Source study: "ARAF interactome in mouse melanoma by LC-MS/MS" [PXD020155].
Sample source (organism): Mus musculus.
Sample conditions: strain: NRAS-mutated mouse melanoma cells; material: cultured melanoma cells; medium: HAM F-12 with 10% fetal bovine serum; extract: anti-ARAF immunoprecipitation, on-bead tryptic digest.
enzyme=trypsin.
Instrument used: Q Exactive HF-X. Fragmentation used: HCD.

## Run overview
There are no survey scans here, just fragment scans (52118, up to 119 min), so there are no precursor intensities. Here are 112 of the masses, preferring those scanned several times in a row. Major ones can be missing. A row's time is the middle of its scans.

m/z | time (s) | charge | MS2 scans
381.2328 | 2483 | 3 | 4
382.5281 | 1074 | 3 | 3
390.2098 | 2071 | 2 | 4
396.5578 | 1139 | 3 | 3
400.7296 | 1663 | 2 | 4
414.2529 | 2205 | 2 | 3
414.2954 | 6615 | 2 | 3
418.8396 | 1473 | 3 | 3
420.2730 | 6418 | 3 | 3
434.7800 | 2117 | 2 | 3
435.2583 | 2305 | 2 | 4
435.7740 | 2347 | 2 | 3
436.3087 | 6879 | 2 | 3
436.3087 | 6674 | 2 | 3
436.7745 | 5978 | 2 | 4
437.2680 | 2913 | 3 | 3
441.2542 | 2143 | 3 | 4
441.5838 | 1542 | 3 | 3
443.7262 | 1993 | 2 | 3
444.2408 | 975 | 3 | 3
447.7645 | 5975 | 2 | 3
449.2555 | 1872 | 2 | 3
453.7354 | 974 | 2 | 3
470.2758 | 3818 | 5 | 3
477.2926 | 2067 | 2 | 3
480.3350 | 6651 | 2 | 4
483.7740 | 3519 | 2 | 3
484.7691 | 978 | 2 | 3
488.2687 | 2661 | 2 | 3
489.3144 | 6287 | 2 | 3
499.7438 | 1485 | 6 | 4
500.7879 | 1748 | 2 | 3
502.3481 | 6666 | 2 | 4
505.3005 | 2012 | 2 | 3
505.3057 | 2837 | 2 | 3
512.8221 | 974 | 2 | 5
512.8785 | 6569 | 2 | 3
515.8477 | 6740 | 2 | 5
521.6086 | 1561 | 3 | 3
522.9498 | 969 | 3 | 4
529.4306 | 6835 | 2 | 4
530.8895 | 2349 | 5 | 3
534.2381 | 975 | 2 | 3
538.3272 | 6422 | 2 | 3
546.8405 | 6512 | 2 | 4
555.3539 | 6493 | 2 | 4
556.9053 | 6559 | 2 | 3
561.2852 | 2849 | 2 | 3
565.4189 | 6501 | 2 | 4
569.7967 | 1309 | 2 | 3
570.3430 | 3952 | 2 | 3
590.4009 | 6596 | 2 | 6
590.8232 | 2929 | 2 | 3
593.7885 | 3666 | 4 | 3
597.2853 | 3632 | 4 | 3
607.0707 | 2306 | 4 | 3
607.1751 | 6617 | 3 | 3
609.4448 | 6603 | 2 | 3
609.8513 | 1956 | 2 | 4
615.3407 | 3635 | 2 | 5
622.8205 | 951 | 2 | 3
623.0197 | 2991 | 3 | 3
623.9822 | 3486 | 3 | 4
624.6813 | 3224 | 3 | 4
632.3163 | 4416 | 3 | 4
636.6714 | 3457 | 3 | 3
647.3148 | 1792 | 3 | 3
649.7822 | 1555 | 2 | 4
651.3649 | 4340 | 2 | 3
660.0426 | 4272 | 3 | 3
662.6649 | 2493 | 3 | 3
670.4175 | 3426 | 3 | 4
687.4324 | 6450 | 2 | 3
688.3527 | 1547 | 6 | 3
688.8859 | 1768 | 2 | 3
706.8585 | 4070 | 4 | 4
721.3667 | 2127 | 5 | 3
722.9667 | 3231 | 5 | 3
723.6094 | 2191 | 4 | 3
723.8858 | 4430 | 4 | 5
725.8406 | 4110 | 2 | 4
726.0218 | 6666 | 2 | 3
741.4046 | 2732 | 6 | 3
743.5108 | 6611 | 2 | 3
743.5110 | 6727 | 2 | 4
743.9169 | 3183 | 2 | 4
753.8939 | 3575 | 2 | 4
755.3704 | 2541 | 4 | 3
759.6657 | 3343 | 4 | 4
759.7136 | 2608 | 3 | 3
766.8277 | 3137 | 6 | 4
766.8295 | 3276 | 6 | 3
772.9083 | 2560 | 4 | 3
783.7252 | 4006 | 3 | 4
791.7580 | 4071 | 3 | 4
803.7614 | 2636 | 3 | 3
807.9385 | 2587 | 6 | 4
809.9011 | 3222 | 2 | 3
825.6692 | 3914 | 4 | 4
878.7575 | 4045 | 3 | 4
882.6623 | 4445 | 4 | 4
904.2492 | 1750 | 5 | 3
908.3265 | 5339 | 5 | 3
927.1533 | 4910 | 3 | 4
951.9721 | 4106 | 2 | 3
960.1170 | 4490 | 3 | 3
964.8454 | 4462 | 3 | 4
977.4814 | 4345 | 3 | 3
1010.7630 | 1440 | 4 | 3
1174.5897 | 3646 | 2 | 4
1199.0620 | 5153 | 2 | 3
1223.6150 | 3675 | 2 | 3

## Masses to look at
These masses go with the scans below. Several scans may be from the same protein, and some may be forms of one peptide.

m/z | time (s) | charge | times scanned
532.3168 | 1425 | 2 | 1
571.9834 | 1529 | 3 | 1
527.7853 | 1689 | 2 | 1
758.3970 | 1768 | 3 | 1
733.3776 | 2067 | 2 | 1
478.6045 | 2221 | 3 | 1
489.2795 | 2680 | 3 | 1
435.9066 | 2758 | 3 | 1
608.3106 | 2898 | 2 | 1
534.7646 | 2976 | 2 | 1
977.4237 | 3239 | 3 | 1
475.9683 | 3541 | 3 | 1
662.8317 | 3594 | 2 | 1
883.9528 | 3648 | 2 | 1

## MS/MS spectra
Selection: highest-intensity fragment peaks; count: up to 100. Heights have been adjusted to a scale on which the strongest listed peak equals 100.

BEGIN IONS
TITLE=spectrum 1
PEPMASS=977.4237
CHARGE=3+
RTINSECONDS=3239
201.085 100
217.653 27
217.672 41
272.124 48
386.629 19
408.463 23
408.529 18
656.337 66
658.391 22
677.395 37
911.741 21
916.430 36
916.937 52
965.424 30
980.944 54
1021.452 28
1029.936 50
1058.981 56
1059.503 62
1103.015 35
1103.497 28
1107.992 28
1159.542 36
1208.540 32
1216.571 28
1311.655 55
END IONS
Peak annotations: y6 658.39 | y12 1311.66 | y12²⁺ 656.34 | y18²⁺ 965.42 | y19²⁺ +E 1029.94 | y21²⁺ +GV 1107.99 | y23²⁺ +NS 1208.54 | b2 +AE 201.09 | b3 +A 272.12 | y18-H3PO4²⁺ 916.43 | y19-H3PO4²⁺ 980.94 | y19-NH3²⁺ 1021.45 | y21-H3PO4²⁺ 1058.98 | y23-H3PO4²⁺ 1159.54 | y24-H3PO4²⁺ 1216.57 | y18-H3PO4²⁺ isotope 916.94
Best match: AEAENNSGVESSGYGS[+79.9663]PGPTWDRGANLK (confidence 60%); else AEAENNSGVES[+79.9663]SGYGSPGPTWDRGANLK (confidence 15%); else AEAENNSGVESS[+79.9663]GYGSPGPTWDRGANLK (confidence 15%)
Too few site-determining ions to place the modification firmly.

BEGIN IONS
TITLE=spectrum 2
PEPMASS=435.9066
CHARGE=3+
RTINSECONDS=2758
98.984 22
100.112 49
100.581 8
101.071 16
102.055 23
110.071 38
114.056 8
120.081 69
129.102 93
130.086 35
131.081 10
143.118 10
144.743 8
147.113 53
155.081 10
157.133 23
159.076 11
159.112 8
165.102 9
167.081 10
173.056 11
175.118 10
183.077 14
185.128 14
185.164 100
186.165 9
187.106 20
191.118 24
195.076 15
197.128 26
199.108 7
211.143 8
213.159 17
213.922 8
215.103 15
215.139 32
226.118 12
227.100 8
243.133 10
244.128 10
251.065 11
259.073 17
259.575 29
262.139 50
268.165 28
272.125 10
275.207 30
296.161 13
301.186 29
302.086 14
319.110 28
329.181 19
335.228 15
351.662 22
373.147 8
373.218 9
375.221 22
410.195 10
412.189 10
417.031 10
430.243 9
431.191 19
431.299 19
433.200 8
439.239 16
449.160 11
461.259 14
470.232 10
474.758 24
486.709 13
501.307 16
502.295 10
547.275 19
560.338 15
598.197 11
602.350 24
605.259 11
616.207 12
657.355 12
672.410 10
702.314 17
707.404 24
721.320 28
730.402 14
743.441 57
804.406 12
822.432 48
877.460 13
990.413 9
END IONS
Peak annotations: y1 +K 147.11 | y2 +K 275.21 | y4 +GV 431.30 | y5 +E 560.34 | y6 +F 707.40 | y7 +D 822.43 | y8²⁺ +V 461.26 | y10²⁺ +GD 547.28 | b2 +LV 213.16 | y1-H2O 129.10 | y1-NH3 130.09 | a2 185.16 | VGD internal 272.13 | E immonium 102.06 | F immonium 120.08 | a2 isotope 186.17
Best match: LVGDVDFEGVKK (confidence 99%)

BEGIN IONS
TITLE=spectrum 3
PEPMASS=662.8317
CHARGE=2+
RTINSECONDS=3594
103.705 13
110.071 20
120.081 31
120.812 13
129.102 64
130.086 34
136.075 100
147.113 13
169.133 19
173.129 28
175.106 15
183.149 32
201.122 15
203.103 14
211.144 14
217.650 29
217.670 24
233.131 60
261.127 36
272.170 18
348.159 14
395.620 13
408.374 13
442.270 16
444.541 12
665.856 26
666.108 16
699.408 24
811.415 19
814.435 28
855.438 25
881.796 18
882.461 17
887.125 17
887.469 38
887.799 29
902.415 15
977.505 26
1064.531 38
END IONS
Peak annotations: y2 +PR 272.17 | y4 +GL 442.27 | y7 +SGI 699.41 | y8 +D 814.44 | y9 +Y 977.51 | y10 +S 1064.53 | b2 +M[+15.9949]L 261.13 | b3 +S 348.16 | a2 233.13 | Y immonium 136.08
Best match: M[+15.9949]LSYDSGIGLPR (confidence 99%)

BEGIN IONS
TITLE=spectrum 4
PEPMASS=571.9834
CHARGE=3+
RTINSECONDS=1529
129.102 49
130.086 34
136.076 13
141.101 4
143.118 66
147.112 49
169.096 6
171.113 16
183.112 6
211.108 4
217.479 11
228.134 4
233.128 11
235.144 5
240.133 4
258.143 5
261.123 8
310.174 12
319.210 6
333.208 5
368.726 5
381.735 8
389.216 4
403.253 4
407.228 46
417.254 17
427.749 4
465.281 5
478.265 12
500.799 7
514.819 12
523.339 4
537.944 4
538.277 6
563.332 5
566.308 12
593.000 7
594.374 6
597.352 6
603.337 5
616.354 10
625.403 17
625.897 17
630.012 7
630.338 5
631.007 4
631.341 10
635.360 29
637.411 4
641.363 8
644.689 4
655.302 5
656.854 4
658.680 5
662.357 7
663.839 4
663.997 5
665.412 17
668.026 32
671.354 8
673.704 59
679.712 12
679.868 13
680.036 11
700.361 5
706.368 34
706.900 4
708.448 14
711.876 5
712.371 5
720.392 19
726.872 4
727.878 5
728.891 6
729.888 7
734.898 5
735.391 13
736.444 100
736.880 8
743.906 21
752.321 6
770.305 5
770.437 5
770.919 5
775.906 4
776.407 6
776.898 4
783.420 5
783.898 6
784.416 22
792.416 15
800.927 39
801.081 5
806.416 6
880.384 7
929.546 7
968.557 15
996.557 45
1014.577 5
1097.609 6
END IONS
Peak annotations: y1 +K 147.11 | y9²⁺ 514.82 | y13²⁺ 743.91 | y14²⁺ +N 800.93 | b2 +LN 228.13 | b12²⁺ 663.84 | b13²⁺ +L 720.39 | b14²⁺ +Q 784.42 | y1-H2O 129.10 | y1-NH3 130.09 | y2-NH3 258.14 | y10-H2O²⁺ 563.33 | y13-H2O²⁺ 734.90 | y13-NH3²⁺ 735.39 | y14-NH3²⁺ 792.42 | b2-NH3 211.11 | b13-NH3²⁺ 711.88 | b14-NH3²⁺ 775.91 | prec-NH3³⁺ 566.31 | b14-NH3²⁺ isotope 776.41
Best match: LNQSQDRAVRSALQK (confidence 99%)

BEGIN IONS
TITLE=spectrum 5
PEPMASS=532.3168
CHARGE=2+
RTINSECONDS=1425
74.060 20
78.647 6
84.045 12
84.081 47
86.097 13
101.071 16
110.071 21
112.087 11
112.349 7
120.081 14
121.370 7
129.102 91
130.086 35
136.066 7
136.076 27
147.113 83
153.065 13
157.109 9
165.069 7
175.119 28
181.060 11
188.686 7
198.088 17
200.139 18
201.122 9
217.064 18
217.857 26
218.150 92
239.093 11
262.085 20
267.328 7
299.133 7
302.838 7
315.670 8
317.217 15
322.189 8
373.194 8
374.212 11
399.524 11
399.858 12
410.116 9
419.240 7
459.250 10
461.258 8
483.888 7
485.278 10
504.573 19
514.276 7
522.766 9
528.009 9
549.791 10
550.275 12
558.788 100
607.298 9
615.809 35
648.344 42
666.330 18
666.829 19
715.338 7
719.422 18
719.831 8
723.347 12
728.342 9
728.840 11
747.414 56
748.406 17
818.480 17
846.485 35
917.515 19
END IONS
Peak annotations: y1 +K 147.11 | y2 +A 218.15 | y3 +V 317.22 | b4 485.28 | b5 +Y 648.34 | b6 +V 747.41 | b6²⁺ 374.21 | b7 +V 846.49 | b8 +A 917.52 | y1-H2O 129.10 | y1-NH3 130.09 | y2-H2O 200.14 | y2-NH3 201.12 | b5-H2O²⁺ 315.67 | a6 719.42 | T immonium 74.06 | Q-NH3 immonium 84.05 | K-NH3 immonium 84.08 | Q immonium 101.07 | R-NH3 immonium 112.09 | Y immonium 136.08
Best match: RQVTYVVAK (confidence 99%)

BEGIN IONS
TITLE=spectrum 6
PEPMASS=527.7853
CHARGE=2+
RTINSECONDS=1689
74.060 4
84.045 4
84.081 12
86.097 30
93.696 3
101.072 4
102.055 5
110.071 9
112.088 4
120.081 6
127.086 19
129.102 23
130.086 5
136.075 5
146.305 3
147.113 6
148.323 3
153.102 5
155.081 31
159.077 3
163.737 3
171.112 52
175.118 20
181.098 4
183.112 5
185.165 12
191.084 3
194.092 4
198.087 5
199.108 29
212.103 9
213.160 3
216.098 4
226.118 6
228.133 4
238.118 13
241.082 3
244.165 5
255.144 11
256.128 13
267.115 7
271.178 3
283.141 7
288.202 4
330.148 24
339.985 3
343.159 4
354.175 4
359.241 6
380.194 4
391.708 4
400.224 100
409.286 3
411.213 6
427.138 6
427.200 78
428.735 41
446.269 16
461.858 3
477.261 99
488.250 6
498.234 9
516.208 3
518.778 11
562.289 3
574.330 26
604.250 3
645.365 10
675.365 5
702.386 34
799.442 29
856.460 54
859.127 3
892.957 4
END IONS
Peak annotations: y1 +R 175.12 | y2 +L 288.20 | y3 +A 359.24 | y4 +S 446.27 | y5 +Q 574.33 | y6 +A 645.37 | y7 +G 702.39 | y8 +P 799.44 | y8²⁺ 400.22 | y9 +G 856.46 | y9²⁺ 428.74 | y10²⁺ +P 477.26 | b2 +TP 199.11 | b3 +G 256.13 | y2-NH3 271.18 | y8-NH3²⁺ 391.71 | b2-H2O 181.10 | b3-H2O 238.12 | a1 74.06 | a2 171.11 | a3 228.13 | prec-H2O²⁺ 518.78 | PG-CO internal 127.09 | PG internal 155.08 | SA internal 159.08 | QS-H2O internal 198.09 | GPG internal 212.10 | QS internal 216.10 | PGA internal 226.12 | GPGA internal 283.14 | PGAQ internal 354.18 | PGPGA internal 380.19 | Q-NH3 immonium 84.05 | L/I immonium 86.10 | Q immonium 101.07 | R-NH3 immonium 112.09
Best match: TPGPGAQSALR (confidence 99%)

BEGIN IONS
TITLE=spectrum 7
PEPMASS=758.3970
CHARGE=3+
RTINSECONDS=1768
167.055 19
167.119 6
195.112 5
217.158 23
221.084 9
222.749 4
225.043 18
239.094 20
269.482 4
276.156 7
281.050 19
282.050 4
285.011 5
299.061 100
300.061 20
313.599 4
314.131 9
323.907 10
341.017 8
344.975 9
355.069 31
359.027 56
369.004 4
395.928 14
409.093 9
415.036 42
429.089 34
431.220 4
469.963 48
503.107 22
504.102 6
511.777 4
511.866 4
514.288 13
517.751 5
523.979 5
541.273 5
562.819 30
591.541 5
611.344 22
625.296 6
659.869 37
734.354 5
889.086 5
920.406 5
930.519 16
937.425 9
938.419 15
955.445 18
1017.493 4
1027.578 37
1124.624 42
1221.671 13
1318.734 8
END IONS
Peak annotations: y2 +EK 276.16 | y8 930.52 | y9 +P 1027.58 | y9²⁺ 514.29 | y10 +P 1124.62 | y10²⁺ 562.82 | y11 +P 1221.67 | y11²⁺ 611.34 | y12 +P 1318.73 | y12²⁺ 659.87 | b8 955.45 | b5-NH3 625.30 | b8-H2O 937.43 | b8-NH3 938.42 | b9-H2O²⁺ 517.75 | PTD internal 314.13
Best match: QKEQQPTDPPPPPTNLKTEK (confidence 90%)

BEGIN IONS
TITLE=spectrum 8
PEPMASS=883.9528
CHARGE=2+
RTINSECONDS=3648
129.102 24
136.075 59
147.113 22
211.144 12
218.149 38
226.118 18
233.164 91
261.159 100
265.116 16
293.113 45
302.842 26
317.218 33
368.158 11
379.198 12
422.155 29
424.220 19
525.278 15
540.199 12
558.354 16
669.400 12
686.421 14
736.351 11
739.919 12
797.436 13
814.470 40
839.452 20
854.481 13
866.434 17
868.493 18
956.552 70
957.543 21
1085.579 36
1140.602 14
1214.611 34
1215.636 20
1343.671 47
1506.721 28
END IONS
Peak annotations: y1 +K 147.11 | y2 +A 218.15 | y3 +V 317.22 | y5 +QL 558.35 | y6 +Q 686.42 | y7 +Q 814.47 | y9 +AA 956.55 | y10 +E 1085.58 | y12 +EE 1343.67 | y13 +Y 1506.72 | b2 +FL 261.16 | b3 +Y 424.22 | y1-H2O 129.10 | y6-NH3 669.40 | y7-NH3 797.44 | y8-NH3 868.49 | a2 233.16 | YE-CO internal 265.12 | YE internal 293.11 | YEE internal 422.16 | Y immonium 136.08
Best match: FLYEEEAAQQQLVAK (confidence 99%)

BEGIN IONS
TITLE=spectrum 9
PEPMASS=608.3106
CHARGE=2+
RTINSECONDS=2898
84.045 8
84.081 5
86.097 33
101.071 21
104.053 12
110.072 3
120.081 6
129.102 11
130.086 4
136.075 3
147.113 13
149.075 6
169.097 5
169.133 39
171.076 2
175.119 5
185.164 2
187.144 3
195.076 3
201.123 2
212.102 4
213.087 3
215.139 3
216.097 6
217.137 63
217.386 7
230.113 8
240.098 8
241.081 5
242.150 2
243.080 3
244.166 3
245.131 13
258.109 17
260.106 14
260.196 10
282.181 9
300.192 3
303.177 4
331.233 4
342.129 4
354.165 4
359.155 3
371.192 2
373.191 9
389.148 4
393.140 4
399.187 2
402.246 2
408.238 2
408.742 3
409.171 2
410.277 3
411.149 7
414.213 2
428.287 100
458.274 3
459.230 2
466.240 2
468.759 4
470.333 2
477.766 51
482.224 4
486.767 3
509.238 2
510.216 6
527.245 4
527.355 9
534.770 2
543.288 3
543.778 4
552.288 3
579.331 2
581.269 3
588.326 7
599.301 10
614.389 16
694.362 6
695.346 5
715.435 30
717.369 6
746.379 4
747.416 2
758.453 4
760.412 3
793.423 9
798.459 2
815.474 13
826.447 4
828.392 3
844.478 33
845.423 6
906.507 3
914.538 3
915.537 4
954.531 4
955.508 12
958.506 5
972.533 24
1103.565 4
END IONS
Peak annotations: y1 +R 175.12 | y2 +Q 303.18 | y3 +V 402.25 | y4 +W 588.33 | y5 +E 717.37 | y6 +Q 845.42 | y7 +L 958.51 | b2 +QE 258.11 | b3 +L 371.19 | y6-NH3 828.39 | y6-H2O²⁺ 414.21 | b2-H2O 240.10 | b2-NH3 241.08 | b3-NH3 354.17 | b4-NH3 482.22 | a1 101.07 | a2 230.11 | prec-H2O²⁺ 599.30 | E-H2O immonium 84.05 | L/I immonium 86.10
Best match: QELQEWVQR (confidence 99%)
Probable co-eluting peptide: IMQETSVPALK [z=2] - y1 147.11 | b2 245.13 | y2 260.20 | y3 331.23 | b3 373.19 | y4 428.29 | y5 527.36 | y6 614.39 | y7 715.44 | y8 844.48 | y9 972.53

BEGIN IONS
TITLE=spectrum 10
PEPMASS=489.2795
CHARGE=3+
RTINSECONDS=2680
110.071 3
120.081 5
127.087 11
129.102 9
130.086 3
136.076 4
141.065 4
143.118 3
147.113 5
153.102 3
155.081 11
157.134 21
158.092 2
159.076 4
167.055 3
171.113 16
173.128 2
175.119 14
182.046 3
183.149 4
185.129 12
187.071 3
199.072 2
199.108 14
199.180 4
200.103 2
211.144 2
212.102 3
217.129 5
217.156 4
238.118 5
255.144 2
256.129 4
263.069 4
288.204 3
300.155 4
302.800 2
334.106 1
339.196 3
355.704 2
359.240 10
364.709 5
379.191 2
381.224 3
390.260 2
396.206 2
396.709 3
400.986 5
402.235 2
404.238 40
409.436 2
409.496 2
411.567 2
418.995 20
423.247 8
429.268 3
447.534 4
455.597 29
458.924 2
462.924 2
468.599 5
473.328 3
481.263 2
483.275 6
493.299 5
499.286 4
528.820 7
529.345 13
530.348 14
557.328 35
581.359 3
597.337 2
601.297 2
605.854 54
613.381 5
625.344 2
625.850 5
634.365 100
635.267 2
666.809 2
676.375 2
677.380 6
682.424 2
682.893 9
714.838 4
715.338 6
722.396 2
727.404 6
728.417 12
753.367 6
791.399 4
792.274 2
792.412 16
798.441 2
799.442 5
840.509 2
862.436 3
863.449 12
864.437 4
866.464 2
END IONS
Relative to scan 6, the neutral mass is about 411.26 Da heavier. Recurring here: scan 6's b2, b3 and y1. Shifted by that mass, divided by the ion's charge: scan 6's y8²⁺ to 605.85 (y12²⁺ here), y9²⁺ to 634.37 (y13²⁺ here), y10²⁺ to 682.89 (y14²⁺ here).
Peak annotations: y1 +R 175.12 | y3 +LA 359.24 | y8²⁺ 429.27 | y9²⁺ +Q 493.30 | y10²⁺ +A 528.82 | y11²⁺ +G 557.33 | y12²⁺ +P 605.85 | y12³⁺ 404.24 | y13²⁺ +G 634.37 | y13³⁺ 423.25 | y14²⁺ +P 682.89 | y14³⁺ 455.60 | b2 +TP 199.11 | b3 +G 256.13 | y1-NH3 158.09 | y8-NH3 840.51 | y12-NH3²⁺ 597.34 | y13-NH3²⁺ 625.85 | b3-H2O 238.12 | b10-H2O 862.44 | a2 171.11 | prec-H2O³⁺ 483.28 | PG-CO internal 127.09 | SA-H2O internal 141.07 | PG internal 155.08 | AL-CO internal 157.13 | SA internal 159.08 | AL internal 185.13 | AQ internal 200.10 | GPG internal 212.10
Best match: TPGPGAQSALRALAR (confidence 99%)

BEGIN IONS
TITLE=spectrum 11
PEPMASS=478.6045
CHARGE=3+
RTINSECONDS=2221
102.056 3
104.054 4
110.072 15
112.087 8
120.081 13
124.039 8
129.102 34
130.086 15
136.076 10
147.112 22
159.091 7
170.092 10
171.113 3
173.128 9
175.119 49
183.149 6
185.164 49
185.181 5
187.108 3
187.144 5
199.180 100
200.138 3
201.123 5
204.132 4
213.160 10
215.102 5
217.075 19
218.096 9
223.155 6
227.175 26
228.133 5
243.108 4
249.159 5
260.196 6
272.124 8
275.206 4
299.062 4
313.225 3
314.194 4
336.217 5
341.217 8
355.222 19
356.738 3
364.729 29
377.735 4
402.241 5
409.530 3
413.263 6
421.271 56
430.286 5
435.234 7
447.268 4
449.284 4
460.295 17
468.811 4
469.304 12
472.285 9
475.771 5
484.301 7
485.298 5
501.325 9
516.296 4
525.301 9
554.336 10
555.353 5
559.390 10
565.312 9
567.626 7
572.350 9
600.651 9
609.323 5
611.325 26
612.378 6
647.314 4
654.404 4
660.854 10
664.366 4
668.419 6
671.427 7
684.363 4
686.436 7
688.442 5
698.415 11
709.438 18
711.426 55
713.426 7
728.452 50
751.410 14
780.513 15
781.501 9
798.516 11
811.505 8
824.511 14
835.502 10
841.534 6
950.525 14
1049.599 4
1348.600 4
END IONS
Against scan 2, this peptide measures about 128.09 Da heavier. Shared peaks include scan 2's b2, y1 and y2. Moved by the same mass, divided by the ion's charge: that scan's y4 to 559.39 (y5 here), y5 to 688.44 (y6 here), y6 to 835.50 (y7 here), y7 to 950.53 (y8 here), y8²⁺ to 525.30 (y9²⁺ here).
Peak annotations: y1 +K 147.11 | y2 +K 275.21 | y5 +GVK 559.39 | y6 +E 688.44 | y7 +F 835.50 | y8 +D 950.53 | y8²⁺ 475.77 | y9 +V 1049.60 | y9²⁺ 525.30 | y11²⁺ +GD 611.33 | y12²⁺ +V 660.85 | b2 +LV 213.16 | y1-H2O 129.10 | y1-NH3 130.09 | y9-H2O²⁺ 516.30 | a2 185.16 | E immonium 102.06 | F immonium 120.08
Best match: LVGDVDFEGVKKK (confidence 99%)

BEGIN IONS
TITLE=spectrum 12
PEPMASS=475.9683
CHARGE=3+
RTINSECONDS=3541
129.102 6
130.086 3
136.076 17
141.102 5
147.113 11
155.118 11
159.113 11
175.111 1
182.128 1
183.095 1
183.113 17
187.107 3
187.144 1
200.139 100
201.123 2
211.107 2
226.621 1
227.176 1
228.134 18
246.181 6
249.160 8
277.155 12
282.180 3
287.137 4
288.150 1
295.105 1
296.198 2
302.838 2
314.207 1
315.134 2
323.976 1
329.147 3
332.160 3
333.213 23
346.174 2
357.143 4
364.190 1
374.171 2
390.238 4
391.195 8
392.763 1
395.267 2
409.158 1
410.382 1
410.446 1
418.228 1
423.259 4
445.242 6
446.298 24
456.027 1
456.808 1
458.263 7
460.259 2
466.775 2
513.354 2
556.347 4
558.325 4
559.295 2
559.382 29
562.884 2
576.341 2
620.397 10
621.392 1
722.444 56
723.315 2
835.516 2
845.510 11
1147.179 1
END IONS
Peak annotations: y1 +K 147.11 | y8²⁺ 456.81 | y9²⁺ +L 513.35 | y10²⁺ +V 562.88 | y11²⁺ +D 620.40 | b2 +SV 187.11 | y1-H2O 129.10 | y1-NH3 130.09 | a2 159.11
Best match: SVDVLGGLLLRRK (confidence 80%); else another sequence or form (confidence 20%)
Probable co-eluting peptide: NLYIISVK [z=2] - b2 228.13 | y2 246.18 | y3 333.21 | b3 391.20 | y4 446.30 | y5 559.38 | y6 722.44

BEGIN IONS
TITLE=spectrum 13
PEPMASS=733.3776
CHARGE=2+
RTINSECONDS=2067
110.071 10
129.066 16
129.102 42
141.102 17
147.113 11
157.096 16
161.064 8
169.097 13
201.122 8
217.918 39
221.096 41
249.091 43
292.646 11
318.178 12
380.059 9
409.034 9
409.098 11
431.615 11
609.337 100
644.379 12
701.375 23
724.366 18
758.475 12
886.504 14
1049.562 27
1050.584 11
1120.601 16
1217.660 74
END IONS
Peak annotations: y1 +K 147.11 | y3 +GN 318.18 | y6 +RAV 644.38 | y8 +EI 886.50 | y9 +Y 1049.56 | y10 +A 1120.60 | y11 +P 1217.66 | y11²⁺ 609.34 | b2 +M[+15.9949]T 249.09 | y1-H2O 129.10 | a2 221.10 | prec-CH4SO²⁺ 701.38 | prec-H2O²⁺ 724.37 | PA-CO internal 141.10 | VG internal 157.10 | PA internal 169.10
Best match: M[+15.9949]TPAYEIRAVGNK (confidence 99%)

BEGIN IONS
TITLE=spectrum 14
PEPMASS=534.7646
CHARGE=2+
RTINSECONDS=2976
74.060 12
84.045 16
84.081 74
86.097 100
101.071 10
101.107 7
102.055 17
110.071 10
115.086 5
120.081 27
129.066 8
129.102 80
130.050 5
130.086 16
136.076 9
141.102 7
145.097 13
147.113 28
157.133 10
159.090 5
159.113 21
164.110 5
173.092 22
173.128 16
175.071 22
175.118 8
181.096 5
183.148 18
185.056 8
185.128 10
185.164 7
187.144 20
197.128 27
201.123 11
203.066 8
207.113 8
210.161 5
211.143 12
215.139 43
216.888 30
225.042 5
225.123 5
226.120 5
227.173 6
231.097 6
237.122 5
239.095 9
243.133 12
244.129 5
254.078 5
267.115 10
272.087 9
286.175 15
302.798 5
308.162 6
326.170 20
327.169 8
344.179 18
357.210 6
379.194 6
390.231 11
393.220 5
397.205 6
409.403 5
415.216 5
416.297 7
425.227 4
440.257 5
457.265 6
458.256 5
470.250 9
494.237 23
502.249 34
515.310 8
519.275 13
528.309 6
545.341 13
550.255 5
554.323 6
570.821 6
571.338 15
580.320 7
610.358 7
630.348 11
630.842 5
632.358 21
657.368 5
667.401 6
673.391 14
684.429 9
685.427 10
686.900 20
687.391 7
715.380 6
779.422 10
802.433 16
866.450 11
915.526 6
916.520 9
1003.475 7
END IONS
Peak annotations: y1 +K 147.11 | y4 +SGV 390.23 | y5 +E 519.28 | y6 +L 632.36 | y7 +F 779.42 | y8 +S 866.45 | b2 +DS 203.07 | b5 +SFL 550.26 | y1-H2O 129.10 | y1-NH3 130.09 | y3-NH3 286.18 | y5-NH3 502.25 | y8-NH3²⁺ 425.23 | b2-H2O 185.06 | b3-H2O 272.09 | a2 175.07 | SGV-H2O internal 226.12 | SGV internal 244.13 | E-H2O immonium 84.05 | K-NH3 immonium 84.08 | L/I immonium 86.10 | K immonium 101.11 | E immonium 102.06 | F immonium 120.08
Best match: DSSFLESGVK (confidence 99%)

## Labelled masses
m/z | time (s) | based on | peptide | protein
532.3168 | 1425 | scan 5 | RQVTYVVAK | Ftsj3
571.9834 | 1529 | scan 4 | LNQSQDRAVRSALQK | Helz2
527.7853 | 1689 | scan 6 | TPGPGAQSALR | Rps14
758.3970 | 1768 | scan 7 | QKEQQPTDPPPPPTNLKTEK | Ftsj3
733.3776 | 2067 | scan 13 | M[+15.9949]TPAYEIRAVGNK | Dhx9
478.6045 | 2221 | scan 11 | LVGDVDFEGVKKK | Mthfd2
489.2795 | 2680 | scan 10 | TPGPGAQSALRALAR | Rps14
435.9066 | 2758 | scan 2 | LVGDVDFEGVKK | Mthfd2
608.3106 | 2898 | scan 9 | QELQEWVQR | Helz2
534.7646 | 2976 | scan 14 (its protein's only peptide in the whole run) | DSSFLESGVK | Fam193a (rests on one peptide)
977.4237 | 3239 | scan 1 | AEAENNSGVESSGYGS[+79.9663]PGPTWDRGANLK (site uncertain) | a variant or close relative of Dhx9
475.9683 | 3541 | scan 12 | SVDVLGGLLLRRK (uncertain) | Helz2, if the peptide is right
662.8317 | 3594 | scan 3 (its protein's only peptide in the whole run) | M[+15.9949]LSYDSGIGLPR | Atxn2l (rests on one peptide)
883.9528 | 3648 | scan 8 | FLYEEEAAQQQLVAK | Helz2

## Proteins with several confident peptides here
- Scans 1 and 13: 2 peptides of ATP-dependent RNA helicase A (Dhx9, O70133) or of its close relatives.
- Scans 2 and 11: 2 peptides of Bifunctional methylenetetrahydrofolate dehydrogenase/cyclohydrolase, mitochondrial (Mthfd2, P18155). These scans cover residues 289-301 of its 350 residues.
- Scans 4, 8 and 9: 3 peptides of 3'-5' exoribonuclease HELZ2 (Helz2, E9QAM5). These scans cover residues 357-365, 595-609 and 2449-2463 of its 2947 residues. Scan 12 may belong here too.
- Scans 5 and 7: 2 peptides of pre-rRNA 2'-O-ribose RNA methyltransferase FTSJ3 (Ftsj3, Q9DBE9). These scans cover residues 555-574 and 787-795 of its 838 residues.
- Scans 6 and 10: 2 peptides of Small ribosomal subunit protein uS11 (Rps14, P62264). These scans cover residues 107-121 of its 151 residues.